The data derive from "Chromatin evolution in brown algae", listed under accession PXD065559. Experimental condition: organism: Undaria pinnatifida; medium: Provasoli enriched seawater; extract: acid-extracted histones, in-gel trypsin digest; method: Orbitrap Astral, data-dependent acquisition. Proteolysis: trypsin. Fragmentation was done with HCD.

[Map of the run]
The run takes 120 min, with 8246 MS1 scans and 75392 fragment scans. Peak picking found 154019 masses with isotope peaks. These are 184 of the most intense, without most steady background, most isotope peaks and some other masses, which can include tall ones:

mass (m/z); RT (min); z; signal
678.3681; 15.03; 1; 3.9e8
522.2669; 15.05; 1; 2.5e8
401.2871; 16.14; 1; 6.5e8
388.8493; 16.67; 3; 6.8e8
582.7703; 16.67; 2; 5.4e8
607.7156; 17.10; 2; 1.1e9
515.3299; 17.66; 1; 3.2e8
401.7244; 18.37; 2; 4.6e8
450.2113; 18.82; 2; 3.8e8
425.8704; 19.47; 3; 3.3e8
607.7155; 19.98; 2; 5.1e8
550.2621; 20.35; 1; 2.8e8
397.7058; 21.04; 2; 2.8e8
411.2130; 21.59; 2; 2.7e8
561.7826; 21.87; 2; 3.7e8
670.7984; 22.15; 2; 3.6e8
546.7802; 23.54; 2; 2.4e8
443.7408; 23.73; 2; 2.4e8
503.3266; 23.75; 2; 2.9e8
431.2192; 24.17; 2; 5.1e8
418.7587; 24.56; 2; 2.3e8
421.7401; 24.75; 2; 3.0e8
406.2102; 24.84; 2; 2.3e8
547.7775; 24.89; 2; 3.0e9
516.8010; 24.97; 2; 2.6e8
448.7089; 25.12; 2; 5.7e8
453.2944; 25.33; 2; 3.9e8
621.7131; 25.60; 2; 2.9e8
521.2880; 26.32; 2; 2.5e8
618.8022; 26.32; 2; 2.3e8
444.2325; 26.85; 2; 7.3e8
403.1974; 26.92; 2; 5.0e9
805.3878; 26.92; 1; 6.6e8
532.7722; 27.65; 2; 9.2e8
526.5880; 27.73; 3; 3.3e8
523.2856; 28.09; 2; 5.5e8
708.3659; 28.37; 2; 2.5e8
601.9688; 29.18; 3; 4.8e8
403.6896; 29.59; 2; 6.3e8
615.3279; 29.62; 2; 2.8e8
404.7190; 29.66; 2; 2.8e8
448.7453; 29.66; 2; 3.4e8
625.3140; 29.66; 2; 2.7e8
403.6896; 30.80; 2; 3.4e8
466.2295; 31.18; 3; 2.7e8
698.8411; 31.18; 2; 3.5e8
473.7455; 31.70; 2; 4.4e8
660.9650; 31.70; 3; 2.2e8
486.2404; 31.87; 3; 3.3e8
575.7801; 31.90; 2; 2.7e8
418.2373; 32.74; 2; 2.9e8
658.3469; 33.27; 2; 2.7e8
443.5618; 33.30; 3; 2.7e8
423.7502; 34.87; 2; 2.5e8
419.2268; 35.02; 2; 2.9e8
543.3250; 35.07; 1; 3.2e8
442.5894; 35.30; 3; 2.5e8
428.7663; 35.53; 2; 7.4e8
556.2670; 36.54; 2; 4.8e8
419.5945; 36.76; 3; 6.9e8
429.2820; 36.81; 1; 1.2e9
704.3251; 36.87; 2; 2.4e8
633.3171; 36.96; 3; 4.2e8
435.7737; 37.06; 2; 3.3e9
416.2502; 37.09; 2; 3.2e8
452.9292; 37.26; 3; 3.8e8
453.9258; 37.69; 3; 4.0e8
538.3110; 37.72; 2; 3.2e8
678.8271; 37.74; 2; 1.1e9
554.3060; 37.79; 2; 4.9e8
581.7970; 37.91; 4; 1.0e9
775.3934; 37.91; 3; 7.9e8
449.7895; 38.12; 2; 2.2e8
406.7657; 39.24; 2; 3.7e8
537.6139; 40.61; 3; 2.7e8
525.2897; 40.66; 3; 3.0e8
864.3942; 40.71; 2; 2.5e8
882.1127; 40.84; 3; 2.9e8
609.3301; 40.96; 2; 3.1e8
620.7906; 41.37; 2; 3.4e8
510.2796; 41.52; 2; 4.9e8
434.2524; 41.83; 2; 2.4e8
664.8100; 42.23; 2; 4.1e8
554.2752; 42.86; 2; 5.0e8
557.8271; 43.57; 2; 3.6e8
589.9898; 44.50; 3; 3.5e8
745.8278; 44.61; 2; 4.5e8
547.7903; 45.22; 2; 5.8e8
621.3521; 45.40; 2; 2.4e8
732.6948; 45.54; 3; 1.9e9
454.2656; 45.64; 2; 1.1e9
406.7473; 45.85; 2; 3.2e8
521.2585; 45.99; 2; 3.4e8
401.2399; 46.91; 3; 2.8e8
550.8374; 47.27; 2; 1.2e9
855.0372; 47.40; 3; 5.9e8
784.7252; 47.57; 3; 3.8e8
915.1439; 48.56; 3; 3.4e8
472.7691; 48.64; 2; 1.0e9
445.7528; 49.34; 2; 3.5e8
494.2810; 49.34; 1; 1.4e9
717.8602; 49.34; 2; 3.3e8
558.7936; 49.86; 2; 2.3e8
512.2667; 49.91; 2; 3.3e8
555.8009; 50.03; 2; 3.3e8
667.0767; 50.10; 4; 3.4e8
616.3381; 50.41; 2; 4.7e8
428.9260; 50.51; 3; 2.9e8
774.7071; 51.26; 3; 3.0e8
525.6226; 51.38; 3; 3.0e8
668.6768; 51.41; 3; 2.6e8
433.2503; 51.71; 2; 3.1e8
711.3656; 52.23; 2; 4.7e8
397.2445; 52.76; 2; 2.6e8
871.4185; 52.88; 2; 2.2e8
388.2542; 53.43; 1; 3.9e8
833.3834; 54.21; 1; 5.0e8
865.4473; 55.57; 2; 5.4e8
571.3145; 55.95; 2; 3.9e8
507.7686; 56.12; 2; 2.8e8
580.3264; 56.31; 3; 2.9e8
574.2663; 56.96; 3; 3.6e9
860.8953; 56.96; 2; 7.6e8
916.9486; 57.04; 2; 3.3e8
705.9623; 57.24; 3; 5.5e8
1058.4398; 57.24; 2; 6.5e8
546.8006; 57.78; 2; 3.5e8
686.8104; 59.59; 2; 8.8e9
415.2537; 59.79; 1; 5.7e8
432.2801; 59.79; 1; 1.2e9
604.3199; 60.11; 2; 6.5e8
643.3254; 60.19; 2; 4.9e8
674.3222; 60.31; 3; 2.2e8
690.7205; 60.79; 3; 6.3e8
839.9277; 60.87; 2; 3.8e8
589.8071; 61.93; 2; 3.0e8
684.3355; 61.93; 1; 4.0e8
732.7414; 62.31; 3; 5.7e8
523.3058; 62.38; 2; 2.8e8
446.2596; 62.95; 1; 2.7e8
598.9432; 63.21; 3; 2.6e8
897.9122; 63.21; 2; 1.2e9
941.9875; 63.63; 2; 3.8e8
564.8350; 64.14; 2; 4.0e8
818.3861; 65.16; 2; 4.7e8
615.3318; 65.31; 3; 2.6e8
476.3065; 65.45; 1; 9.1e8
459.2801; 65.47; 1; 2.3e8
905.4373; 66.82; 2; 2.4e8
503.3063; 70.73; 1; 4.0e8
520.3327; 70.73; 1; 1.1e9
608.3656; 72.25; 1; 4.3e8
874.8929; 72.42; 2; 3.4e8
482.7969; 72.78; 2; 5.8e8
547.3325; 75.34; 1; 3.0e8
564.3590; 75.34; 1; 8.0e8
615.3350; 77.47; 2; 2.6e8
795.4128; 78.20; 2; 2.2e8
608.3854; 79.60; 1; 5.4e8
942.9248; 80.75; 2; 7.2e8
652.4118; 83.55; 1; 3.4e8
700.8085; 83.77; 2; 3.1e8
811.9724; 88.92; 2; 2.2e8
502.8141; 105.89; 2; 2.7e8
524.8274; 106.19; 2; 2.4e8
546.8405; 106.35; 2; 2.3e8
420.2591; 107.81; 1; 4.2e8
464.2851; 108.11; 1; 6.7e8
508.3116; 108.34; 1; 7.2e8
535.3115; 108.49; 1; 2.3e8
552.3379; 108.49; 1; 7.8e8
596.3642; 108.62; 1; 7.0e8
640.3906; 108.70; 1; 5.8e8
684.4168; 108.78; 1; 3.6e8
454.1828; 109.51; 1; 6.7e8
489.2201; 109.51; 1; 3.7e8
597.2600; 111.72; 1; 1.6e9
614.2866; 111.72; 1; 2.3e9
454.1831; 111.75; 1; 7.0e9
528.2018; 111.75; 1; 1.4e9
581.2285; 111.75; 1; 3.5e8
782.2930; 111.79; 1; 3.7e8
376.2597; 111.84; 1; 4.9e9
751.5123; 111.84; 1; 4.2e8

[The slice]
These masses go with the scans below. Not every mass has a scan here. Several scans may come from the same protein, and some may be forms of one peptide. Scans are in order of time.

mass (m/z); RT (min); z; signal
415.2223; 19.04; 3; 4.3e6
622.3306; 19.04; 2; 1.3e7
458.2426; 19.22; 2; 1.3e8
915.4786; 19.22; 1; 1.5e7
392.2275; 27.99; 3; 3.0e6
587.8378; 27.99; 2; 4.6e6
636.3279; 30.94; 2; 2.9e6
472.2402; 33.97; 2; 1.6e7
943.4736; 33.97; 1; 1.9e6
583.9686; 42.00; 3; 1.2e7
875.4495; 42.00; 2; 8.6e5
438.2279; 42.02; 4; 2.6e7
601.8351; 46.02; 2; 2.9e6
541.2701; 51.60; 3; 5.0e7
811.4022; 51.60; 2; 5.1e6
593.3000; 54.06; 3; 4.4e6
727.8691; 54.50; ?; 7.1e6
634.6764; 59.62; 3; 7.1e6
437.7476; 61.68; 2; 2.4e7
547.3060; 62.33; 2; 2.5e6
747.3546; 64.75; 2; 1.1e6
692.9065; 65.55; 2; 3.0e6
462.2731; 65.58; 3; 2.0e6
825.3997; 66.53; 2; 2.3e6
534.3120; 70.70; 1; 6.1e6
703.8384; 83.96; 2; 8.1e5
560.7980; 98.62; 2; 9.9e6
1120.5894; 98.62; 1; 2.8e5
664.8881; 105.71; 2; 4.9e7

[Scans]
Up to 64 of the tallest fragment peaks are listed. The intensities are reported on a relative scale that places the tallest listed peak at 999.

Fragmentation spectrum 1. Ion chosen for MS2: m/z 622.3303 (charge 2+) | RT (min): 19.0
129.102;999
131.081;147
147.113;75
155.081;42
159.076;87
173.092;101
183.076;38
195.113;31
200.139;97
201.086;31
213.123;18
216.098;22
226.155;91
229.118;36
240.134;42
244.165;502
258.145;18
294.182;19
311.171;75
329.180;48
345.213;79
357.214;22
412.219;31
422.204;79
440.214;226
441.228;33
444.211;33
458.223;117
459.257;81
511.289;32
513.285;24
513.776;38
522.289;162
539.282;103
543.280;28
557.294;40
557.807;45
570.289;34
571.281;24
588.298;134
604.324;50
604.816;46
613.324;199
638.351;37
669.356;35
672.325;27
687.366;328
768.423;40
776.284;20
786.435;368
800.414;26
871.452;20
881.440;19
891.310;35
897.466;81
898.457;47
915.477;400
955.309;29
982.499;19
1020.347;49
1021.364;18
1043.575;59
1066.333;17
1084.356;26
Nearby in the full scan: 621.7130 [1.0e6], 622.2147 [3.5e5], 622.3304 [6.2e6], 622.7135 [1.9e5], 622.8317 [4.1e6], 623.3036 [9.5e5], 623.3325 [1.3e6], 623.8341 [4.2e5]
Ions assigned:
147.113,y1 +K
244.165,y2 +P
345.213,y3 +T
459.257,y4 +N
588.298,y5 +E
687.366,y6 +V
786.435,y7 +V
915.477,y8 +E
1043.575,y9 +K
522.289,y9²⁺
557.807,y10²⁺ +A
201.086,b2 +EA
329.180,b3 +K
458.223,b4 +E
557.294,b5 +V
129.102,y1-H2O
226.155,y2-H2O
570.289,y5-H2O
669.356,y6-H2O
768.423,y7-H2O
897.466,y8-H2O
898.457,y8-NH3
513.285,y9-H2O²⁺
513.776,y9-NH3²⁺
183.076,b2-H2O
311.171,b3-H2O
440.214,b4-H2O
539.282,b5-H2O
638.351,b6-H2O
881.440,b8-H2O
173.092,a2
613.324,prec-H2O²⁺
200.139,AK internal
216.098,NT internal
229.118,EV internal
240.134,KE-H2O internal
258.145,KE internal
357.214,KEV internal
444.211,VENT internal
Leading candidate: EAKEVVENTPK
Match probability: 99%
Source protein: 50S ribosomal protein L12 (rpl12, A0A6B7II65, Scytosiphon promiscuus)

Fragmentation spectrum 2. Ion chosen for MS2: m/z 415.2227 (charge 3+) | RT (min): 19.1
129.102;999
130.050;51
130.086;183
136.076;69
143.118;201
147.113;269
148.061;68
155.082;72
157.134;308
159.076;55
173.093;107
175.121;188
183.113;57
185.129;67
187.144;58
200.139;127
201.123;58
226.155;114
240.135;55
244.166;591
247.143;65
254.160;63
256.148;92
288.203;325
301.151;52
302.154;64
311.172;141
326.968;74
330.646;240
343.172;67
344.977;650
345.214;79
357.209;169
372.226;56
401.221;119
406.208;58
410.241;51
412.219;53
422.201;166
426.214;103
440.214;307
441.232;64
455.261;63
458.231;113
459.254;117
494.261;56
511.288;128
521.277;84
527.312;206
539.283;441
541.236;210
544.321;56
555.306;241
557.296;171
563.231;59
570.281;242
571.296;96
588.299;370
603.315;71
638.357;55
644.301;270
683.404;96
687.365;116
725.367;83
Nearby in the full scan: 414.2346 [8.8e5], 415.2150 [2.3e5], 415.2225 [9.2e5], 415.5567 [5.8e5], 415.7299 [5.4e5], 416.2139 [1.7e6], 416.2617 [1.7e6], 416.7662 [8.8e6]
The same neutral mass as scan 1, at another charge and at about the same time. The peaks in common include that scan's b4, b5, y1, y2, y3, y4, y5 and y6.
Ions assigned:
147.113,y1 +K
244.166,y2 +P
345.214,y3 +T
459.254,y4 +N
588.299,y5 +E
687.365,y6 +V
458.231,b4
557.296,b5 +V
129.102,y1-H2O
130.086,y1-NH3
226.155,y2-H2O
570.281,y5-H2O
311.172,b3-H2O
440.214,b4-H2O
539.283,b5-H2O
638.357,b6-H2O
173.093,a2
Leading candidate: EAKEVVENTPK
Match probability: 99%
Source protein: 50S ribosomal protein L12 (rpl12, A0A6B7II65, Scytosiphon promiscuus)

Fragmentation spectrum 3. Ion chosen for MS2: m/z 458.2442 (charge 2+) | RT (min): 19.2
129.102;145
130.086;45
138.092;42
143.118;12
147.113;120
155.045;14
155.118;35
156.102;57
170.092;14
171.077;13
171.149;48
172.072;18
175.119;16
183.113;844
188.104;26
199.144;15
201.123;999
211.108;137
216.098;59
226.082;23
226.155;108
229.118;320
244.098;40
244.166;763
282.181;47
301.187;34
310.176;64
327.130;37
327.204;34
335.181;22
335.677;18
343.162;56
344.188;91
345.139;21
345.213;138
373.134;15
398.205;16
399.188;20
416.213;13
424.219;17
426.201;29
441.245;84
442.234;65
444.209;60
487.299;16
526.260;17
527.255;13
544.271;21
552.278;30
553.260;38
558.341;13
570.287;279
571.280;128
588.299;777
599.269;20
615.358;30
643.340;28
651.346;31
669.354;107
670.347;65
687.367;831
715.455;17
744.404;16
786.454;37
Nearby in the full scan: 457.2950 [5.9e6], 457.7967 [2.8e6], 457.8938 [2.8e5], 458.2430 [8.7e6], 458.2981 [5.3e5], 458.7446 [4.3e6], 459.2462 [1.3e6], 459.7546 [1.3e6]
Relative to scan 1, the neutral mass is about 328.17 Da lighter. Shared peaks include scan 1's y1, y2, y3, y5 and y6. Moved by the same mass: scan 1's b5 to 229.118 (b2 here).
Ions assigned:
147.113,y1 +K
244.166,y2 +P
345.213,y3 +T
588.299,y5 +EN
687.367,y6 +V
344.188,y6²⁺
229.118,b2 +EV
129.102,y1-H2O
130.086,y1-NH3
226.155,y2-H2O
327.204,y3-H2O
441.245,y4-H2O
442.234,y4-NH3
570.287,y5-H2O
669.354,y6-H2O
670.347,y6-NH3
335.181,y6-H2O²⁺
335.677,y6-NH3²⁺
211.108,b2-H2O
310.176,b3-H2O
553.260,b5-H2O
201.123,a2
171.149,VV-CO internal
188.104,NT-CO internal
199.144,VV internal
216.098,NT internal
327.130,ENT-H2O internal
343.162,VEN internal
345.139,ENT internal
444.209,VENT internal
Leading candidate: EVVENTPK
Match probability: 95%
Source protein: 50S ribosomal protein L12 (rpl12, A0A6B7II65, Scytosiphon promiscuus)

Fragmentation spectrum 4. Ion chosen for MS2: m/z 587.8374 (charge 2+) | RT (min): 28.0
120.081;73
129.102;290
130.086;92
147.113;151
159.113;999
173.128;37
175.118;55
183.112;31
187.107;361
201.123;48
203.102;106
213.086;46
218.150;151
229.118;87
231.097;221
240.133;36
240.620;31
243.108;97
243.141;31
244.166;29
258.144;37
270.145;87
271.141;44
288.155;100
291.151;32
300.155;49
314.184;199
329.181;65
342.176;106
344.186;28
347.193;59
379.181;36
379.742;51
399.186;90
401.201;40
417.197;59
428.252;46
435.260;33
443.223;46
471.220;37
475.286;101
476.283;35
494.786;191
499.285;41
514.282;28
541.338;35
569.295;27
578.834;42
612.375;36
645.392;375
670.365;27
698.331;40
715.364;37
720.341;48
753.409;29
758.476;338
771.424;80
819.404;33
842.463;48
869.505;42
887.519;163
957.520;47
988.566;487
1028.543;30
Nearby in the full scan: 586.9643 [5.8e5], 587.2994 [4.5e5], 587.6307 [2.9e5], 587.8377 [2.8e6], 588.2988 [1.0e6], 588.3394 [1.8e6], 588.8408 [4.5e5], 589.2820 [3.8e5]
Ions assigned:
147.113,y1 +K
218.150,y2 +A
347.193,y3 +E
475.286,y4 +K
645.392,y6 +GL
758.476,y7 +L
379.742,y7²⁺
887.519,y8 +E
988.566,y9 +T
494.786,y9²⁺
187.107,b2 +SV
288.155,b3 +T
417.197,b4 +E
957.520,b9
129.102,y1-H2O
130.086,y1-NH3
201.123,y2-NH3
329.181,y3-H2O
869.505,y8-H2O
435.260,y8-H2O²⁺
270.145,b3-H2O
399.186,b4-H2O
569.295,b6-H2O
159.113,a2
578.834,prec-H2O²⁺
203.102,TE-CO internal
213.086,TE-H2O internal
231.097,TE internal
240.133,KE-H2O internal
258.144,KE internal
300.155,ELG internal
401.201,TELG internal
428.252,GLKE internal
Leading candidate: SVTELGLKEAK
Match probability: 99%
Source protein: 50S ribosomal protein L12 (rpl12, A0A6B7II65, Scytosiphon promiscuus)

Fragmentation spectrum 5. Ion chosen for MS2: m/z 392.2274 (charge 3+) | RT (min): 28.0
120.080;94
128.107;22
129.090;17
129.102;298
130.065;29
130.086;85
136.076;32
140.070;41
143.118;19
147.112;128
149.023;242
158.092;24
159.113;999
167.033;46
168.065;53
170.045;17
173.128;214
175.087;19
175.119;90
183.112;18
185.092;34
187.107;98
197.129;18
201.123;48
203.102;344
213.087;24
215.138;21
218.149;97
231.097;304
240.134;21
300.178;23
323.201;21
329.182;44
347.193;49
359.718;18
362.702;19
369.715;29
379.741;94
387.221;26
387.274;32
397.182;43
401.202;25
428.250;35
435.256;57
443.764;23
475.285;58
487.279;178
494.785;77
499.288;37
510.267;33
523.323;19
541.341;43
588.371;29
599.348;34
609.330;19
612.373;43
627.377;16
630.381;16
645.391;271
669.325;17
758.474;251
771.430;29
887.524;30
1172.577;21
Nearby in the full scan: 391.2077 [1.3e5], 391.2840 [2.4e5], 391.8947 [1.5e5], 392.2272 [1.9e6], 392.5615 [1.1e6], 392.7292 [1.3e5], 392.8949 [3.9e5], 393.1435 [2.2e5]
The same neutral mass as scan 4, in a different charge state and at about the same time. Shared peaks include that scan's y2, y3, y4, y6, y7, y7²⁺, y8 and y9²⁺.
Ions assigned:
147.112,y1 +K
218.149,y2 +A
347.193,y3 +E
475.285,y4 +K
588.371,y5 +L
645.391,y6 +G
323.201,y6²⁺
758.474,y7 +L
379.741,y7²⁺
887.524,y8 +E
494.785,y9²⁺ +T
187.107,b2 +SV
129.102,y1-H2O
130.086,y1-NH3
201.123,y2-NH3
329.182,y3-H2O
627.377,y6-H2O
435.256,y8-H2O²⁺
159.113,a2
203.102,TE-CO internal
213.087,TE-H2O internal
231.097,TE internal
401.202,TELG internal
428.250,GLKE internal
Leading candidate: SVTELGLKEAK
Match probability: 99%
Source protein: 50S ribosomal protein L12 (rpl12, A0A6B7II65, Scytosiphon promiscuus)

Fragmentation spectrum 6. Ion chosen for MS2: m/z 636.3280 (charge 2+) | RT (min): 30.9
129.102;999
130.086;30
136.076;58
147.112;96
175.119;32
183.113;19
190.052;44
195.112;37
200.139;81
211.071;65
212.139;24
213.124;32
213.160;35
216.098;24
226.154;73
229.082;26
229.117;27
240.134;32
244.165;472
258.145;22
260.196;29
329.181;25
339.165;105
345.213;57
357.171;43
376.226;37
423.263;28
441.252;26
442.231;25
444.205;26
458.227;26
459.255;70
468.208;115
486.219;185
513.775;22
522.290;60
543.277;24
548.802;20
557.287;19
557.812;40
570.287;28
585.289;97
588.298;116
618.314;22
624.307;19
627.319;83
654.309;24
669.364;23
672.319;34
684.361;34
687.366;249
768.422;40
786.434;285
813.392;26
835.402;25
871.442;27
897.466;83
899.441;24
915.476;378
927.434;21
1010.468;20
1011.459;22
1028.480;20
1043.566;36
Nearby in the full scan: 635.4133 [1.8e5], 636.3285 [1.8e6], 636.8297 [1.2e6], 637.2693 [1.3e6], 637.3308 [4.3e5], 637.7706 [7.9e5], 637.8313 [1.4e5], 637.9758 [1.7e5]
Relative to scan 2, this peptide measures about 28.00 Da heavier. Recurring here: scan 2's y1, y2, y3, y4, y5 and y6. Moved by the same mass: that scan's b4 to 486.219, b5 to 585.289.
Ions assigned:
147.112,y1 +K
244.165,y2 +P
345.213,y3 +T
459.255,y4 +N
588.298,y5 +E
687.366,y6 +V
786.434,y7 +V
915.476,y8 +E
1043.566,y9 +K
522.290,y9²⁺
557.812,y10²⁺ +A
229.082,b2 +[Formyl]-EA
486.219,b4 +KE
585.289,b5 +V
684.361,b6 +V
813.392,b7 +E
927.434,b8 +N
1028.480,b9 +T
129.102,y1-H2O
130.086,y1-NH3
226.154,y2-H2O
442.231,y4-NH3
570.287,y5-H2O
768.422,y7-H2O
897.466,y8-H2O
513.775,y9-NH3²⁺
548.802,y10-H2O²⁺
211.071,b2-H2O
339.165,b3-H2O
468.208,b4-H2O
1010.468,b9-H2O
1011.459,b9-NH3
329.181,a3
458.227,a4
899.441,a8
627.319,prec-H2O²⁺
200.139,AK internal
216.098,NT internal
229.117,EV internal
240.134,KE-H2O internal
258.145,KE internal
444.205,VENT internal
Leading candidate: [Formyl]-EAKEVVENTPK
Match probability: 90%
Source protein: 50S ribosomal protein L12 (rpl12, A0A6B7II65, Scytosiphon promiscuus)

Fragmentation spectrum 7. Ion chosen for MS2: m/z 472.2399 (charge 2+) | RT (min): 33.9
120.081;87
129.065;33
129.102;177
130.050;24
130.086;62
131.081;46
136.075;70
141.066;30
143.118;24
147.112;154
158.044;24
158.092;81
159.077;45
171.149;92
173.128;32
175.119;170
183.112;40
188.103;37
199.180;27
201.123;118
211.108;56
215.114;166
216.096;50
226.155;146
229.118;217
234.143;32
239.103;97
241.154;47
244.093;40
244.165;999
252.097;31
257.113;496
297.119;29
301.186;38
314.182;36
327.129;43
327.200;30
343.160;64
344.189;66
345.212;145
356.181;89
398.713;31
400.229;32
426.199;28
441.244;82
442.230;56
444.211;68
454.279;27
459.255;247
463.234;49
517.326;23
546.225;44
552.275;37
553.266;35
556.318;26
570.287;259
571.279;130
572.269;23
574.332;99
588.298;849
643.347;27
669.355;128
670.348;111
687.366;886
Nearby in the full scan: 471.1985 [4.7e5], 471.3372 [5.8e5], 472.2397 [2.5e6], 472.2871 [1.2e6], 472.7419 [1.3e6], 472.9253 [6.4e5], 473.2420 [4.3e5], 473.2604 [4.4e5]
Against scan 3, the neutral mass is about 27.99 Da heavier. Recurring here: that scan's y1, y2, y3, y5, y6 and y6²⁺. Shifted by that mass: that scan's b2 to 257.113.
Ions assigned:
147.112,y1 +K
244.165,y2 +P
345.212,y3 +T
459.255,y4 +N
588.298,y5 +E
687.366,y6 +V
344.189,y6²⁺
158.044,b1 +[Formyl]-E
257.113,b2 +V
356.181,b3 +V
129.102,y1-H2O
130.086,y1-NH3
226.155,y2-H2O
327.200,y3-H2O
441.244,y4-H2O
442.230,y4-NH3
570.287,y5-H2O
669.355,y6-H2O
239.103,b2-H2O
130.050,a1
229.118,a2
463.234,prec-H2O²⁺
188.103,NT-CO internal
216.096,NT internal
244.093,EN internal
343.160,VEN internal
444.211,VENT internal
Leading candidate: [Formyl]-EVVENTPK
Match probability: 90%
Source protein: 50S ribosomal protein L12 (rpl12, A0A6B7II65, Scytosiphon promiscuus)

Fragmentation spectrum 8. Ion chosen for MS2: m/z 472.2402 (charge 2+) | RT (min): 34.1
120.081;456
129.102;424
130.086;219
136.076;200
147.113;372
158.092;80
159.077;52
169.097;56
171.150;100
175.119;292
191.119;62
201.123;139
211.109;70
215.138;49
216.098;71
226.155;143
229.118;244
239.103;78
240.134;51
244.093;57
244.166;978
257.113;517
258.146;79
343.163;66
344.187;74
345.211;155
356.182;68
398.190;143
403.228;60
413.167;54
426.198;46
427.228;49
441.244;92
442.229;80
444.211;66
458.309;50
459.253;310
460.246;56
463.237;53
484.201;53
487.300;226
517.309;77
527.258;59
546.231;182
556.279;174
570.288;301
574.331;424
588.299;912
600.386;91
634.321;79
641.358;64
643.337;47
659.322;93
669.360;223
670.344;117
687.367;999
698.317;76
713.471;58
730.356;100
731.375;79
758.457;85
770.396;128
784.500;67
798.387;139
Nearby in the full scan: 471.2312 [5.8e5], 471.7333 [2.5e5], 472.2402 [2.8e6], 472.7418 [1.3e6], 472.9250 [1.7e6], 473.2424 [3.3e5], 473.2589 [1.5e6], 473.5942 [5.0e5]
Same precursor as scan 7 and at about the same time. Recurring here: that scan's b3, y1, y2, y3, y4, y5, y6 and y6²⁺.
Ions assigned:
147.113,y1 +K
244.166,y2 +P
345.211,y3 +T
459.253,y4 +N
588.299,y5 +E
687.367,y6 +V
344.187,y6²⁺
257.113,b2 +[Formyl]-EV
356.182,b3 +V
129.102,y1-H2O
130.086,y1-NH3
226.155,y2-H2O
441.244,y4-H2O
442.229,y4-NH3
570.288,y5-H2O
669.360,y6-H2O
670.344,y6-NH3
239.103,b2-H2O
229.118,a2
463.237,prec-H2O²⁺
216.098,NT internal
244.093,EN internal
343.163,VEN internal
444.211,VENT internal
Leading candidate: [Formyl]-EVVENTPK
Match probability: 90%
Source protein: 50S ribosomal protein L12 (rpl12, A0A6B7II65, Scytosiphon promiscuus)

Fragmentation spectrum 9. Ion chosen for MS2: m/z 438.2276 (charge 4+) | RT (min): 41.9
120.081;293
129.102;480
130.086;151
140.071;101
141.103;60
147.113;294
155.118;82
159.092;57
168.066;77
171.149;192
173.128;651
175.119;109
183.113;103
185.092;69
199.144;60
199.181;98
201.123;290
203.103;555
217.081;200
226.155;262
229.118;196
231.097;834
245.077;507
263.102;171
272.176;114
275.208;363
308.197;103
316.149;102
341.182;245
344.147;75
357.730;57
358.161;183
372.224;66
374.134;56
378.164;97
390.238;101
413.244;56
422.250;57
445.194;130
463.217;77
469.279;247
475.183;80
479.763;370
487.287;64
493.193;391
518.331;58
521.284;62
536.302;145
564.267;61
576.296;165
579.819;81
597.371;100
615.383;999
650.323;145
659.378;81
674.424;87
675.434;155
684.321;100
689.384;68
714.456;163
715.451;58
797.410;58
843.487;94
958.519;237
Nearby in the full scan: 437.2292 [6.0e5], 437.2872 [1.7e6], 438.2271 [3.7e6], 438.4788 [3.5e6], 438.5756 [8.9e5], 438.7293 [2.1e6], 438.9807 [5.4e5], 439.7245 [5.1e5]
Ions assigned:
147.113,y1 +K
275.208,y2 +K
390.238,y3 +D
518.331,y4 +K
615.383,y5 +P
308.197,y5²⁺
714.456,y6 +V
357.730,y6²⁺
843.487,y7 +E
422.250,y7²⁺
958.519,y8 +D
479.763,y8²⁺
536.302,y9²⁺ +L
579.819,y10²⁺ +S
231.097,b2 +TE
378.164,b3 +F
493.193,b4 +D
129.102,y1-H2O
130.086,y1-NH3
372.224,y3-H2O
597.371,y5-H2O
413.244,y7-H2O²⁺
475.183,b4-H2O
203.103,a2
173.128,SL-CO internal
183.113,SL-H2O internal
201.123,SL internal
217.081,DE-CO internal
226.155,PK internal
229.118,LD internal
245.077,DE internal
263.102,FD internal
316.149,SLD internal
341.182,PKD internal
344.147,DEV internal
358.161,LDE internal
445.194,SLDE internal
469.279,PKDK internal
120.081,imm. F
Leading candidate: TEFDVSLDEVPKDKK
Match probability: 99%
Source protein: 50S ribosomal protein L12 (rpl12, A0A6B7II65, Scytosiphon promiscuus)

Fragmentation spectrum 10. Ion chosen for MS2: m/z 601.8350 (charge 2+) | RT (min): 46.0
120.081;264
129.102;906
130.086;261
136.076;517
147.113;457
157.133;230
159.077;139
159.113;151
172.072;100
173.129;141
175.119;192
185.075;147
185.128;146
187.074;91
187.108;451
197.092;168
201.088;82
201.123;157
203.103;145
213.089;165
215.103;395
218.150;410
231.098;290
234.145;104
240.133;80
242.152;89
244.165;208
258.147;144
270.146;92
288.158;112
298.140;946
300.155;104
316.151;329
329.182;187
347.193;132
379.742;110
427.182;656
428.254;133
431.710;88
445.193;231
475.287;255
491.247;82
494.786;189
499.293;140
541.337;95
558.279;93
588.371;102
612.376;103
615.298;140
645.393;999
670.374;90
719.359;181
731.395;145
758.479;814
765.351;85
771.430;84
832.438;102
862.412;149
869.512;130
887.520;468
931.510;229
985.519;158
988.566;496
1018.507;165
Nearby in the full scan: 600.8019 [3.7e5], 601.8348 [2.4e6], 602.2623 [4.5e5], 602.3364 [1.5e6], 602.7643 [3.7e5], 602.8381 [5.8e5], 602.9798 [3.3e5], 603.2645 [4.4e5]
Against scan 5, this peptide measures about 28.00 Da heavier. Recurring here: scan 5's y3, y4, y5, y6, y7, y7²⁺, y8 and y9²⁺. Moved by the same mass: that scan's b2 to 215.103.
Ions assigned:
147.113,y1 +K
218.150,y2 +A
347.193,y3 +E
475.287,y4 +K
588.371,y5 +L
645.393,y6 +G
758.479,y7 +L
379.742,y7²⁺
887.520,y8 +E
988.566,y9 +T
494.786,y9²⁺
215.103,b2 +[Formyl]-SV
316.151,b3 +T
445.193,b4 +E
558.279,b5 +L
615.298,b6 +G
985.519,b9 +LKE
129.102,y1-H2O
130.086,y1-NH3
201.123,y2-NH3
329.182,y3-H2O
869.512,y8-H2O
197.092,b2-H2O
298.140,b3-H2O
427.182,b4-H2O
187.108,a2
288.158,a3
201.088,EA internal
203.103,TE-CO internal
213.089,TE-H2O internal
231.098,TE internal
240.133,KE-H2O internal
258.147,KE internal
300.155,ELG internal
Leading candidate: [Formyl]-SVTELGLKEAK
Match probability: 90%
Source protein: 50S ribosomal protein L12 (rpl12, A0A6B7II65, Scytosiphon promiscuus)

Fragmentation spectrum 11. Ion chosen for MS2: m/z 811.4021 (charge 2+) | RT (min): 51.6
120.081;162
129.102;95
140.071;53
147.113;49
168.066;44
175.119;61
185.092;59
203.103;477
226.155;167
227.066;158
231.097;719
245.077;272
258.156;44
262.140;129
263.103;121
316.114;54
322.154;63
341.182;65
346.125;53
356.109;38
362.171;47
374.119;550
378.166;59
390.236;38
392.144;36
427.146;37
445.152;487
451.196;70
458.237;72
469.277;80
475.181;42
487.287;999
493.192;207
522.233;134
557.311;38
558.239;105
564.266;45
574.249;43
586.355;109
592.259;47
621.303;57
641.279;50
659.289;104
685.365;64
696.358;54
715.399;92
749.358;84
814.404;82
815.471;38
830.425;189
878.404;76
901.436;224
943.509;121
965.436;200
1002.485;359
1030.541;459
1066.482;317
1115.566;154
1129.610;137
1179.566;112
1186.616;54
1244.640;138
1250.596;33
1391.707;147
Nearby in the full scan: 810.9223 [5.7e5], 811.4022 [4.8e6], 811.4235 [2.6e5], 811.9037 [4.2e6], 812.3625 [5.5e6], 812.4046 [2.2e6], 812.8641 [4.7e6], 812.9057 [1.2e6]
Compared with scan 9, the neutral mass is about 128.09 Da lighter. Recurring here: scan 9's b2, b3, b4 and y1. Moved by the same mass: that scan's y3 to 262.140 (y2 here), y4 to 390.236 (y3 here), y5 to 487.287 (y4 here), y6 to 586.355 (y5 here), y7 to 715.399 (y6 here).
Ions assigned:
147.113,y1 +K
262.140,y2 +D
390.236,y3 +K
487.287,y4 +P
586.355,y5 +V
715.399,y6 +E
830.425,y7 +D
943.509,y8 +L
1030.541,y9 +S
1129.610,y10 +V
1244.640,y11 +D
1391.707,y12 +F
696.358,y12²⁺
231.097,b2 +TE
378.166,b3 +F
493.192,b4 +D
592.259,b5 +V
129.102,y1-H2O
469.277,y4-H2O
475.181,b4-H2O
574.249,b5-H2O
203.103,a2
564.266,a5
226.155,PK internal
227.066,DE-H2O internal
245.077,DE internal
263.103,FD internal
341.182,PKD internal
362.171,FDV internal
392.144,EFD internal
120.081,imm. F
Leading candidate: TEFDVSLDEVPKDK
Match probability: 99%
Source protein: 50S ribosomal protein L12 (rpl12, A0A6B7II65, Scytosiphon promiscuus)

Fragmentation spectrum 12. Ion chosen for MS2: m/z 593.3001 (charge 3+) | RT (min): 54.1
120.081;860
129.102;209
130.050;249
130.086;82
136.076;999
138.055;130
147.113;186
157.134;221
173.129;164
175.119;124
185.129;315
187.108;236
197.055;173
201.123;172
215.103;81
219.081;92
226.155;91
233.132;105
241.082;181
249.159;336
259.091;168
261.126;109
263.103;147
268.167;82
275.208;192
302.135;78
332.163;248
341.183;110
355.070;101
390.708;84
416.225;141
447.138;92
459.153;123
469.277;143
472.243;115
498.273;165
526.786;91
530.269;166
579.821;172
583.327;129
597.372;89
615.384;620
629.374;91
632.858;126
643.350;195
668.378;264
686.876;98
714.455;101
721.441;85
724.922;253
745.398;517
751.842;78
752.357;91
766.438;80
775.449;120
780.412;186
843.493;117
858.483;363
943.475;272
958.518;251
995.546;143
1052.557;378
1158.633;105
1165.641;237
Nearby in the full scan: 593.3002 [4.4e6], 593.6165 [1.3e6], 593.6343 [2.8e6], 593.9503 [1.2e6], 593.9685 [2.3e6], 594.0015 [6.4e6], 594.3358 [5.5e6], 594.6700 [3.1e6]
Compared with scan 9, this peptide measures about 28.00 Da heavier. Recurring here: that scan's y1, y2, y5, y6, y7, y8 and y10²⁺. Shifted by that mass: that scan's b2 to 259.091.
Ions assigned:
147.113,y1 +K
275.208,y2 +K
615.384,y5 +PKD
714.455,y6 +V
843.493,y7 +E
958.518,y8 +D
1158.633,y10 +SL
579.821,y10²⁺
686.876,y12²⁺ +DV
130.050,b1 +[Formyl]-T
259.091,b2 +E
752.357,b13²⁺
129.102,y1-H2O
130.086,y1-NH3
187.108,y3-NH3²⁺
597.372,y5-H2O
241.082,b2-H2O
302.135,DVS internal
341.183,PKD internal
469.277,PKDK internal
120.081,imm. F
Leading candidate: [Formyl]-TEFDVSLDEVPKDKK
Match probability: 85%
Alternatives: T[Formyl]EFDVSLDEVPKDKK - 5%
Same sequence; the site is what is uncertain.
Source protein: 50S ribosomal protein L12 (rpl12, A0A6B7II65, Scytosiphon promiscuus)

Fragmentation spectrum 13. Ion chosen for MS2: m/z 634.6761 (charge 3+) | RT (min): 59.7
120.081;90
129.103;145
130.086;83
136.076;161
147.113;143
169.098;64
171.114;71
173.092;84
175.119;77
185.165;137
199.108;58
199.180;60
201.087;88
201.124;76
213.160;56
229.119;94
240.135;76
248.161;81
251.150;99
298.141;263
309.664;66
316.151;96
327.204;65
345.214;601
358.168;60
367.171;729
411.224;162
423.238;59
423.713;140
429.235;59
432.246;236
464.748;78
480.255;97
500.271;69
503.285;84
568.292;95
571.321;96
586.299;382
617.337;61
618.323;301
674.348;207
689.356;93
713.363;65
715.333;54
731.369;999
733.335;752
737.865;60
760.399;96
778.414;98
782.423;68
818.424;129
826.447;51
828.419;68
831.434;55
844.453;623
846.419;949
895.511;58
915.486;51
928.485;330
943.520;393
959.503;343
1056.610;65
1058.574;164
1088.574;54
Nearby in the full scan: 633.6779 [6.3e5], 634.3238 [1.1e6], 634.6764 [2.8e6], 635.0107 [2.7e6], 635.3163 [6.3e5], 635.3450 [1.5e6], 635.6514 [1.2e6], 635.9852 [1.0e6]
Ions assigned:
175.119,y1 +R
618.323,y5
309.664,y5²⁺
733.335,y6 +D
367.171,y6²⁺
846.419,y7 +L
423.713,y7²⁺
959.503,y8 +L
480.255,y8²⁺
229.119,b2 +DL
429.235,b4 +TV
715.333,y6-H2O
358.168,y6-H2O²⁺
828.419,y7-H2O
778.414,y14-NH3²⁺
411.224,b4-H2O
201.124,a2
Leading candidate: DLTVGNNKTLLDIDNTR
Match probability: 45%
Source protein: Keratin, type I cytoskeletal 9 (KRT9, P35527, Homo sapiens) (or a close relative), a common contaminant, if the peptide is right

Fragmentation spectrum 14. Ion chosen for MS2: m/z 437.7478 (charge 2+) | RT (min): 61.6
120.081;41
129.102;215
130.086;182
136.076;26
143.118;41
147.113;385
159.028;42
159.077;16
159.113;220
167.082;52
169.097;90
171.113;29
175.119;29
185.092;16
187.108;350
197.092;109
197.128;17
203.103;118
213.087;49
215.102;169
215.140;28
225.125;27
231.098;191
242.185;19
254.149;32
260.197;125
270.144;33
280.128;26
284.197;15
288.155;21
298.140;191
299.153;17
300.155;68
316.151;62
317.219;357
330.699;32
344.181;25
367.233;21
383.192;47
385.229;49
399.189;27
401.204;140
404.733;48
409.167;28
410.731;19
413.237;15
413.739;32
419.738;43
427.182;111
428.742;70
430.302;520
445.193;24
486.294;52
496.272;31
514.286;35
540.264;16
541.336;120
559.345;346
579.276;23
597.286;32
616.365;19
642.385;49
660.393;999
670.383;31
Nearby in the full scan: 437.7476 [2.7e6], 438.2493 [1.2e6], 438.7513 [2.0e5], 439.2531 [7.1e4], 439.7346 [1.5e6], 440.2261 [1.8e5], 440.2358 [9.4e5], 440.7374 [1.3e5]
Against scan 10, this peptide measures about 328.17 Da lighter. The peaks in common include that scan's b2, b3, b4 and y1. Moved by the same mass: that scan's y5 to 260.197 (y2 here), y6 to 317.219 (y3 here), y7 to 430.302 (y4 here), y8 to 559.345 (y5 here), y9 to 660.393 (y6 here).
Ions assigned:
147.113,y1 +K
260.197,y2 +L
317.219,y3 +G
430.302,y4 +L
559.345,y5 +E
660.393,y6 +T
330.699,y6²⁺
215.102,b2 +[Formyl]-SV
316.151,b3 +T
445.193,b4 +E
129.102,y1-H2O
130.086,y1-NH3
242.185,y2-H2O
541.336,y5-H2O
642.385,y6-H2O
197.092,b2-H2O
298.140,b3-H2O
427.182,b4-H2O
540.264,b5-H2O
597.286,b6-H2O
187.108,a2
288.155,a3
428.742,prec-H2O²⁺
143.118,LG-CO internal
171.113,LG internal
203.103,TE-CO internal
213.087,TE-H2O internal
231.098,TE internal
284.197,LGL internal
300.155,ELG internal
344.181,TEL internal
401.204,TELG internal
413.237,ELGL internal
Leading candidate: [Formyl]-SVTELGLK
Match probability: 75%
Alternatives: S[Formyl]VTELGLK - 10%
Same sequence; the site is what is uncertain.
Source protein: 50S ribosomal protein L12 (rpl12, A0A6B7II65, Scytosiphon promiscuus)

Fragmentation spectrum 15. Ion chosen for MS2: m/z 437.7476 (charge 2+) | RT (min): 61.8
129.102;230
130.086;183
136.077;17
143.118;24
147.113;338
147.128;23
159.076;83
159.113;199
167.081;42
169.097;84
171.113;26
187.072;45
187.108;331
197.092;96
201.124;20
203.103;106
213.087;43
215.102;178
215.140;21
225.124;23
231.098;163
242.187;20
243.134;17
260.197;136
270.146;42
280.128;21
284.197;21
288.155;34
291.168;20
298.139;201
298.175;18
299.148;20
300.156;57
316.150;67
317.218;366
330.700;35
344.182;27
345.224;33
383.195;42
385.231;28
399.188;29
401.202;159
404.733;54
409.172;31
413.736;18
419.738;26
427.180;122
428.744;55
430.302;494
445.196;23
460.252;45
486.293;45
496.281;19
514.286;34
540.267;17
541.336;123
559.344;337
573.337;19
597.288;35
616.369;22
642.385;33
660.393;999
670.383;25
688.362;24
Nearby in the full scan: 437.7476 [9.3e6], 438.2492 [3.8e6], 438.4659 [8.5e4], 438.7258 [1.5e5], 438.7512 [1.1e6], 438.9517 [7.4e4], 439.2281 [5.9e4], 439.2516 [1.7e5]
Relative to scan 10, this peptide measures about 328.17 Da lighter. The peaks in common include scan 10's b2, b3, b4 and y1. Moved by the same mass: scan 10's y5 to 260.197 (y2 here), y6 to 317.218 (y3 here), y7 to 430.302 (y4 here), y8 to 559.344 (y5 here), y9 to 660.393 (y6 here).
Ions assigned:
147.113,y1 +K
260.197,y2 +L
317.218,y3 +G
430.302,y4 +L
559.344,y5 +E
660.393,y6 +T
330.700,y6²⁺
215.102,b2 +[Formyl]-SV
316.150,b3 +T
445.196,b4 +E
129.102,y1-H2O
130.086,y1-NH3
242.187,y2-H2O
541.336,y5-H2O
642.385,y6-H2O
197.092,b2-H2O
298.139,b3-H2O
427.180,b4-H2O
540.267,b5-H2O
597.288,b6-H2O
187.108,a2
288.155,a3
428.744,prec-H2O²⁺
143.118,LG-CO internal
171.113,LG internal
201.124,VT internal
203.103,TE-CO internal
213.087,TE-H2O internal
215.140,EL-CO internal
225.124,EL-H2O internal
231.098,TE internal
243.134,EL internal
284.197,LGL internal
300.156,ELG internal
344.182,TEL internal
401.202,TELG internal
Leading candidate: [Formyl]-SVTELGLK
Match probability: 80%
Alternatives: S[Formyl]VTELGLK - 10%
Same sequence; the site is what is uncertain.
Source protein: 50S ribosomal protein L12 (rpl12, A0A6B7II65, Scytosiphon promiscuus)

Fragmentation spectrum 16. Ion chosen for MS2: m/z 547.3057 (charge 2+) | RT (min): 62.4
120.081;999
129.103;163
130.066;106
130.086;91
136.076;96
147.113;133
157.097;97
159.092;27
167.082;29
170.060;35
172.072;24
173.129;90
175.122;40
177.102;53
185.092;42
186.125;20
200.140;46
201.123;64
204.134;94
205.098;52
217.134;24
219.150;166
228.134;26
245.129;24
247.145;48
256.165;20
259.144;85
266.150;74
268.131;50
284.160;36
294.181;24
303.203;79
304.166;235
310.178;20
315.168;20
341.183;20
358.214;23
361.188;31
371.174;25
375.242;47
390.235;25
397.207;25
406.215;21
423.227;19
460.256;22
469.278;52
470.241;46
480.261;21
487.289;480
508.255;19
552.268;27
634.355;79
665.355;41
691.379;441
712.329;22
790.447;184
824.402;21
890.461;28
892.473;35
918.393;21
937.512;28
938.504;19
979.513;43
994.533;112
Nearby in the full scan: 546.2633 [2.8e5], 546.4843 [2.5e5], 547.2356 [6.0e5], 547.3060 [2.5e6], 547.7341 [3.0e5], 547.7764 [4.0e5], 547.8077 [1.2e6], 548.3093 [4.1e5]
Ions assigned:
147.113,y1 +K
294.181,y2 +F
423.227,y3 +E
552.268,y4 +E
665.355,y5 +I
892.473,y7 +NL
979.513,y8 +S
201.123,b2 +IS
315.168,b3 +N
129.103,y1-H2O
130.086,y1-NH3
173.129,a2
120.081,imm. F
Leading candidate: ISNLIEEFK with an M+1 precursor
Match probability: 90%
Source protein: 50S ribosomal protein L12 (rpl12, A0A6B7II65, Scytosiphon promiscuus)

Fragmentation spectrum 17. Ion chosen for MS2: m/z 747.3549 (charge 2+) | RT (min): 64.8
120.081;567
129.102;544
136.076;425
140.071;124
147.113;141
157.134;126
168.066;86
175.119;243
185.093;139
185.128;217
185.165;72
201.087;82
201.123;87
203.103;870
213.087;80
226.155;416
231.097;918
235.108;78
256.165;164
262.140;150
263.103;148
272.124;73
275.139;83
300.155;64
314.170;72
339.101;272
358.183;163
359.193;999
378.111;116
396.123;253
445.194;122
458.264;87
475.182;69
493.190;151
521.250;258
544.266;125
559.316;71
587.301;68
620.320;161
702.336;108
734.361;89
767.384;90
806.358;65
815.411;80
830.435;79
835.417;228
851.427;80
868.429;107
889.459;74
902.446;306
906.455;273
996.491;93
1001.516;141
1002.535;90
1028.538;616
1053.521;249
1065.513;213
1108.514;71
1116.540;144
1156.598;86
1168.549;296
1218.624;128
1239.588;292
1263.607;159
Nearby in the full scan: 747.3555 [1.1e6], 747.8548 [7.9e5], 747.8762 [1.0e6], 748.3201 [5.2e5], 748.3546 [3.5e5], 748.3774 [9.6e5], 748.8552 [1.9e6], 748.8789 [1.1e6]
Relative to scan 11, this peptide measures about 128.09 Da lighter. The peaks in common include that scan's b2 and b4. Shifted by that mass: scan 11's y3 to 262.140 (y2 here), y4 to 359.193 (y3 here), y5 to 458.264 (y4 here), y6 to 587.301 (y5 here), y7 to 702.336 (y6 here).
Ions assigned:
262.140,y2 +KD
359.193,y3 +P
458.264,y4 +V
587.301,y5 +E
702.336,y6 +D
815.411,y7 +L
902.446,y8 +S
1001.516,y9 +V
1116.540,y10 +D
1263.607,y11 +F
231.097,b2 +TE
493.190,b4 +FD
213.087,b2-H2O
475.182,b4-H2O
203.103,a2
445.194,SLDE internal
120.081,imm. F
Leading candidate: TEFDVSLDEVPKD
Match probability: 99%
Source protein: 50S ribosomal protein L12 (rpl12, A0A6B7II65, Scytosiphon promiscuus)

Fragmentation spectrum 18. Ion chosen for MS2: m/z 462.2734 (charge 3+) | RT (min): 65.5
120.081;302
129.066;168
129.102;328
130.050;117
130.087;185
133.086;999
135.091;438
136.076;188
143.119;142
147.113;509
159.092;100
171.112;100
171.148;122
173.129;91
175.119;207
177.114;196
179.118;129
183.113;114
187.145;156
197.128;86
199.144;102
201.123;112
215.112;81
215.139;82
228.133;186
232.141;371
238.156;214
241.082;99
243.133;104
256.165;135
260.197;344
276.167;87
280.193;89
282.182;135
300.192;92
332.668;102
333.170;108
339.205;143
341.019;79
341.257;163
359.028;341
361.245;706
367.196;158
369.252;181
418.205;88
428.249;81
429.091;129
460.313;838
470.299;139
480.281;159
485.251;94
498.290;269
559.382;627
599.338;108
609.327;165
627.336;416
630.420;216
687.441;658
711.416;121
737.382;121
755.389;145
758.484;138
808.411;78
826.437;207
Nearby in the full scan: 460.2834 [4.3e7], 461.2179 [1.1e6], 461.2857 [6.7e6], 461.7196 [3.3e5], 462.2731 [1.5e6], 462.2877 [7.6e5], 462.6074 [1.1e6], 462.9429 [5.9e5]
Ions assigned:
147.113,y1 +K
260.197,y2 +L
361.245,y3 +T
460.313,y4 +V
559.382,y5 +V
280.193,y5²⁺
630.420,y6 +A
687.441,y7 +G
758.484,y8 +A
256.165,b2 +[Formyl]-KV
369.252,b3 +L
498.290,b4 +E
627.336,b5 +E
755.389,b7 +AG
826.437,b8 +A
130.087,y1-NH3
238.156,b2-H2O
480.281,b4-H2O
609.327,b5-H2O
737.382,b7-H2O
129.102,a1
341.257,a3
470.299,a4
599.338,a5
129.066,AG internal
143.119,AV-CO internal
171.112,AV internal
171.148,VV-CO internal
173.129,VT-CO internal
183.113,VT-H2O internal
187.145,TL-CO internal
197.128,TL-H2O internal
199.144,VV internal
201.123,VT internal
215.139,TL internal
228.133,GAV internal
243.133,LE internal
282.182,VVT-H2O internal
300.192,VVT internal
Leading candidate: [Formyl]-KVLEEAGAVVTLK
Match probability: 90%
Source protein: 50S ribosomal protein L12 (rpl12, A0A6B7II65, Scytosiphon promiscuus)

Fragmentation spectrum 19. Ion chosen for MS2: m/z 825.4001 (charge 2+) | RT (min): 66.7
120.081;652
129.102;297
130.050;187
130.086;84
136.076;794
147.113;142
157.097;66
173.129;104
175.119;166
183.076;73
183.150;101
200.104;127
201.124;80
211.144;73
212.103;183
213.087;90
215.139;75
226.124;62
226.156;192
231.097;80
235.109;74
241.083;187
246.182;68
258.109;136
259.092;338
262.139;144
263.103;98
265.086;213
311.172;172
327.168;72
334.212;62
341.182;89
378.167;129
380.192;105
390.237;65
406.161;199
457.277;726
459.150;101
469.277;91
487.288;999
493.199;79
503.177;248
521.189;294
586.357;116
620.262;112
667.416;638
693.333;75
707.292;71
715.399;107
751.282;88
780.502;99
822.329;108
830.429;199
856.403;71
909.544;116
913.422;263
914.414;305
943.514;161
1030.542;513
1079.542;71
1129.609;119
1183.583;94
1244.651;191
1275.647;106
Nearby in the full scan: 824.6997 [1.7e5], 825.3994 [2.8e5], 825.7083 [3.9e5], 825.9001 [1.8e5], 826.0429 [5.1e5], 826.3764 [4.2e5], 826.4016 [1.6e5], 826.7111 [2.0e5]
Against scan 11, this peptide measures about 28.00 Da heavier. Recurring here: scan 11's y4, y5, y6, y7, y8, y9, y10 and y11. Moved by the same mass: that scan's b2 to 259.092, b3 to 406.161, b4 to 521.189, b5 to 620.262.
Ions assigned:
147.113,y1 +K
262.139,y2 +D
390.237,y3 +K
487.288,y4 +P
586.357,y5 +V
715.399,y6 +E
830.429,y7 +D
943.514,y8 +L
1030.542,y9 +S
1129.609,y10 +V
1244.651,y11 +D
130.050,b1 +[Formyl]-T
259.092,b2 +E
406.161,b3 +F
521.189,b4 +D
620.262,b5 +V
707.292,b6 +S
129.102,y1-H2O
130.086,y1-NH3
469.277,y4-H2O
241.083,b2-H2O
503.177,b4-H2O
231.097,a2
378.167,a3
173.129,SL-CO internal
201.124,SL internal
226.156,PK internal
235.109,FD-CO internal
263.103,FD internal
341.182,PKD internal
120.081,imm. F
Leading candidate: [Formyl]-TEFDVSLDEVPKDK
Match probability: 85%
Source protein: 50S ribosomal protein L12 (rpl12, A0A6B7II65, Scytosiphon promiscuus)

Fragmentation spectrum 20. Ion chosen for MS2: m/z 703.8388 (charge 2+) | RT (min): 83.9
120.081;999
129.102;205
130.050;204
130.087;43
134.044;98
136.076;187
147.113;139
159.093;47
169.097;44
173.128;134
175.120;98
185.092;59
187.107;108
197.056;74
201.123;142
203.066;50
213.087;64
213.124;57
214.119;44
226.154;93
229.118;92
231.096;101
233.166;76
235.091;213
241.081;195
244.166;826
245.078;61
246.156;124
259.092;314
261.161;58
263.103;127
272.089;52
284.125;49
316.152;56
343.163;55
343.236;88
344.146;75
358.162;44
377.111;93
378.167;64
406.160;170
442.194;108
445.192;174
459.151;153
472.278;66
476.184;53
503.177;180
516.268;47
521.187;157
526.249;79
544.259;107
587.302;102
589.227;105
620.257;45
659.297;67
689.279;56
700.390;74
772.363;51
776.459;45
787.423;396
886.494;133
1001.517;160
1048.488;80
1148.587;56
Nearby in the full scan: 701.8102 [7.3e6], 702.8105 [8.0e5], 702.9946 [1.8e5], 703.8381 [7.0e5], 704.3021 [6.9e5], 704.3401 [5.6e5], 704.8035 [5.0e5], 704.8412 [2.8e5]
Relative to scan 19, this peptide measures about 243.12 Da lighter. The peaks in common include scan 19's b1, b2, b3, b4, b5 and y1. Moved by the same mass: scan 19's y4 to 244.166 (y2 here), y5 to 343.236 (y3 here), y6 to 472.278 (y4 here), y7 to 587.302 (y5 here), y8 to 700.390 (y6 here).
Ions assigned:
147.113,y1 +K
244.166,y2 +P
343.236,y3 +V
472.278,y4 +E
587.302,y5 +D
700.390,y6 +L
787.423,y7 +S
886.494,y8 +V
1001.517,y9 +D
1148.587,y10 +F
130.050,b1 +[Formyl]-T
259.092,b2 +E
406.160,b3 +F
521.187,b4 +D
620.257,b5 +V
129.102,y1-H2O
130.087,y1-NH3
226.154,y2-H2O
241.081,b2-H2O
503.177,b4-H2O
689.279,b6-H2O
231.096,a2
378.167,a3
169.097,VS-H2O internal
173.128,SL-CO internal
187.107,VS internal
201.123,SL internal
229.118,LD internal
245.078,DE internal
263.103,FD internal
316.152,SLD internal
344.146,DEV internal
358.162,LDE internal
445.192,SLDE internal
120.081,imm. F
Leading candidate: [Formyl]-TEFDVSLDEVPK
Match probability: 85%
Source protein: 50S ribosomal protein L12 (rpl12, A0A6B7II65, Scytosiphon promiscuus)

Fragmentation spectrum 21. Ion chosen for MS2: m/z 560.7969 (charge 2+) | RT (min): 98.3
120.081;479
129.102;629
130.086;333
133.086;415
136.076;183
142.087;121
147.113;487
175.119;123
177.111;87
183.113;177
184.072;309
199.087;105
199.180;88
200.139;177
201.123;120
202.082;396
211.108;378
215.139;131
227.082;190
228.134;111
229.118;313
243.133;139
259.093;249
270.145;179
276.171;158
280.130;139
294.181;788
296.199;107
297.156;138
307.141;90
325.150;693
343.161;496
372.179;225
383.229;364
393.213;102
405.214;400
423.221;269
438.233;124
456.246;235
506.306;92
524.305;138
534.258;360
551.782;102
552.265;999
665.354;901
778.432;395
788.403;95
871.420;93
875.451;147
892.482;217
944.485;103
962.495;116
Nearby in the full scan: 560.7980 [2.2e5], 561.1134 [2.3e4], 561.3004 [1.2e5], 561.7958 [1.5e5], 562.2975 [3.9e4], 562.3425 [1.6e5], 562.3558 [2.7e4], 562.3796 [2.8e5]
Ions assigned:
147.113,y1 +K
294.181,y2 +F
423.221,y3 +E
552.265,y4 +E
665.354,y5 +I
778.432,y6 +L
892.482,y7 +N
142.087,b1 +[Formyl]-I
229.118,b2 +S
343.161,b3 +N
456.246,b4 +L
129.102,y1-H2O
130.086,y1-NH3
276.171,y2-H2O
405.214,y3-H2O
534.258,y4-H2O
875.451,y7-NH3
962.495,y8-NH3
211.108,b2-H2O
325.150,b3-H2O
438.233,b4-H2O
201.123,a2
184.072,SN-H2O internal
200.139,NL-CO internal
202.082,SN internal
215.139,IE-CO internal
228.134,NL internal
243.133,IE internal
259.093,EE internal
372.179,IEE internal
120.081,imm. F
Leading candidate: [Formyl]-ISNLIEEFK
Match probability: 90%
Source protein: 50S ribosomal protein L12 (rpl12, A0A6B7II65, Scytosiphon promiscuus)

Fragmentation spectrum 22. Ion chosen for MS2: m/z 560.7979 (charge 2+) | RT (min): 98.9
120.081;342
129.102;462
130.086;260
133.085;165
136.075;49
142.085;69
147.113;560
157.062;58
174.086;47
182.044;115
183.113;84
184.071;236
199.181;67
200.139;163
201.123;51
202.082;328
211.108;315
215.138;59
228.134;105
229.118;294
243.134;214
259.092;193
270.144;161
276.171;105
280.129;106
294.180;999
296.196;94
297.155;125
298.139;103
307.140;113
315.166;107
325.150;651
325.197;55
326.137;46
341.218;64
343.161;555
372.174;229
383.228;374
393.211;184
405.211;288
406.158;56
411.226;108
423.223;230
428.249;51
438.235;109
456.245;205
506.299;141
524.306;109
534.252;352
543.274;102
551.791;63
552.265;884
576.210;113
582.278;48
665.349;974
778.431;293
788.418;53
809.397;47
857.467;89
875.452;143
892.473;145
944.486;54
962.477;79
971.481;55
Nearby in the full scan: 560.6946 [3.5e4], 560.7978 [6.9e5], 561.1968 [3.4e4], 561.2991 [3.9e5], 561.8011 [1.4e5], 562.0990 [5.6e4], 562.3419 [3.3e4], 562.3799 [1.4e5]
The same precursor as scan 21. Recurring here: scan 21's b4, y1, y2, y3, y4, y5, y6 and y7.
Ions assigned:
147.113,y1 +K
294.180,y2 +F
423.223,y3 +E
552.265,y4 +E
665.349,y5 +I
778.431,y6 +L
892.473,y7 +N
142.085,b1 +[Formyl]-I
229.118,b2 +S
343.161,b3 +N
456.245,b4 +L
129.102,y1-H2O
130.086,y1-NH3
276.171,y2-H2O
405.211,y3-H2O
534.252,y4-H2O
875.452,y7-NH3
962.477,y8-NH3
211.108,b2-H2O
325.150,b3-H2O
326.137,b3-NH3
438.235,b4-H2O
809.397,b7-H2O
201.123,a2
315.166,a3
428.249,a4
551.791,prec-H2O²⁺
174.086,SN-CO internal
184.071,SN-H2O internal
200.139,NL-CO internal
202.082,SN internal
215.138,IE-CO internal
228.134,NL internal
243.134,IE internal
259.092,EE internal
341.218,NLI internal
372.174,IEE internal
406.158,EEF internal
120.081,imm. F
Leading candidate: [Formyl]-ISNLIEEFK
Match probability: 90%
Source protein: 50S ribosomal protein L12 (rpl12, A0A6B7II65, Scytosiphon promiscuus)

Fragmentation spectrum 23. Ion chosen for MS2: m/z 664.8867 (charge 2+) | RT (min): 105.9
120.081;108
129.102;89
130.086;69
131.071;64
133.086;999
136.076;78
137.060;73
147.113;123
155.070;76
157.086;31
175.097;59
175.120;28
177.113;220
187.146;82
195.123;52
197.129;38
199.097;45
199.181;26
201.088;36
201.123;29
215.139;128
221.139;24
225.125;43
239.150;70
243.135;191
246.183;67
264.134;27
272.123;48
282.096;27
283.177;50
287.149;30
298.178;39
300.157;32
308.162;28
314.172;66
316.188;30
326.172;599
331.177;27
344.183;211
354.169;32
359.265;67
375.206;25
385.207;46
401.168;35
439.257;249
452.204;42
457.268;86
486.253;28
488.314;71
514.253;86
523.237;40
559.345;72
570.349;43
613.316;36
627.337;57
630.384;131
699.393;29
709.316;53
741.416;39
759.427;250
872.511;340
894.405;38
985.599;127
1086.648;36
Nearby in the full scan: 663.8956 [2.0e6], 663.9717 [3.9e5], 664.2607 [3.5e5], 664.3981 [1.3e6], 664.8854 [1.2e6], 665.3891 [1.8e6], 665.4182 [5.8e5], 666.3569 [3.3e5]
Ions assigned:
147.113,y1 +K
246.183,y2 +V
359.265,y3 +L
488.314,y4 +E
559.345,y5 +A
630.384,y6 +A
759.427,y7 +E
872.511,y8 +L
985.599,y9 +L
1086.648,y10 +T
243.135,b2 +[Formyl]-TL
344.183,b3 +T
457.268,b4 +L
570.349,b5 +L
699.393,b6 +E
129.102,y1-H2O
130.086,y1-NH3
741.416,y7-H2O
225.125,b2-H2O
326.172,b3-H2O
439.257,b4-H2O
215.139,a2
316.188,a3
201.088,EA internal
272.123,EAA internal
314.172,LEA internal
385.207,LEAA internal
401.168,EAAE internal
Leading candidate: [Formyl]-TLTLLEAAELVK
Match probability: 85%
Source protein: 50S ribosomal protein L12 (rpl12, A0A6B7II65, Scytosiphon promiscuus)

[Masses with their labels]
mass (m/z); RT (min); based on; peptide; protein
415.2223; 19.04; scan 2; EAKEVVENTPK; rpl12
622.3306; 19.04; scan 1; EAKEVVENTPK; rpl12
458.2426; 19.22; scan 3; EVVENTPK; rpl12
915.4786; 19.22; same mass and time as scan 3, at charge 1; EVVENTPK; rpl12
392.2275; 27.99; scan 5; SVTELGLKEAK; rpl12
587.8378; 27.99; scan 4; SVTELGLKEAK; rpl12
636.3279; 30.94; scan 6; [Formyl]-EAKEVVENTPK; rpl12
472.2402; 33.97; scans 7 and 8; [Formyl]-EVVENTPK; rpl12
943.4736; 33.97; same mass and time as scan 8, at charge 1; [Formyl]-EVVENTPK; rpl12
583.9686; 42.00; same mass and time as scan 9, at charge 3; TEFDVSLDEVPKDKK; rpl12
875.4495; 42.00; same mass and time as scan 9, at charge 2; TEFDVSLDEVPKDKK; rpl12
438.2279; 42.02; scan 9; TEFDVSLDEVPKDKK; rpl12
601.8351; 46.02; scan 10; [Formyl]-SVTELGLKEAK; rpl12
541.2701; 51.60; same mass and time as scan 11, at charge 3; TEFDVSLDEVPKDK; rpl12
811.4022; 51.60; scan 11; TEFDVSLDEVPKDK; rpl12
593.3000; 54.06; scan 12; [Formyl]-TEFDVSLDEVPKDKK (site uncertain); rpl12
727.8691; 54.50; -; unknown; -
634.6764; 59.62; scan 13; DLTVGNNKTLLDIDNTR (only a guess); KRT9 of Homo sapiens (or a close relative), a contaminant, if the peptide is right
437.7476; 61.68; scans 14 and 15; [Formyl]-SVTELGLK (site uncertain); rpl12
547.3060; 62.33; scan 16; ISNLIEEFK with an M+1 precursor; rpl12
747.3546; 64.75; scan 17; TEFDVSLDEVPKD; rpl12
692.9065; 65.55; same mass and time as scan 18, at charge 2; [Formyl]-KVLEEAGAVVTLK; rpl12
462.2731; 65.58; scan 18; [Formyl]-KVLEEAGAVVTLK; rpl12
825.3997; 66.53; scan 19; [Formyl]-TEFDVSLDEVPKDK; rpl12
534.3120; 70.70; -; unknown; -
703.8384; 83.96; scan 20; [Formyl]-TEFDVSLDEVPK; rpl12
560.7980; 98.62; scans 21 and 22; [Formyl]-ISNLIEEFK; rpl12
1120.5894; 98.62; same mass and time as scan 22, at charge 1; [Formyl]-ISNLIEEFK; rpl12
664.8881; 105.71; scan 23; [Formyl]-TLTLLEAAELVK; rpl12

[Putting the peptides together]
- Scans 1, 2, 3, 4, 5, 6, 7, 8, 9, 10, 11, 12, 14, 15, 16, 17, 18, 19, 20, 21, 22 and 23: 11 peptides of 50S ribosomal protein L12 (rpl12, A0A6B7II65, Scytosiphon promiscuus). These scans cover residues 5-25, 61-75, 84-102 and 118-130 of its 130 residues.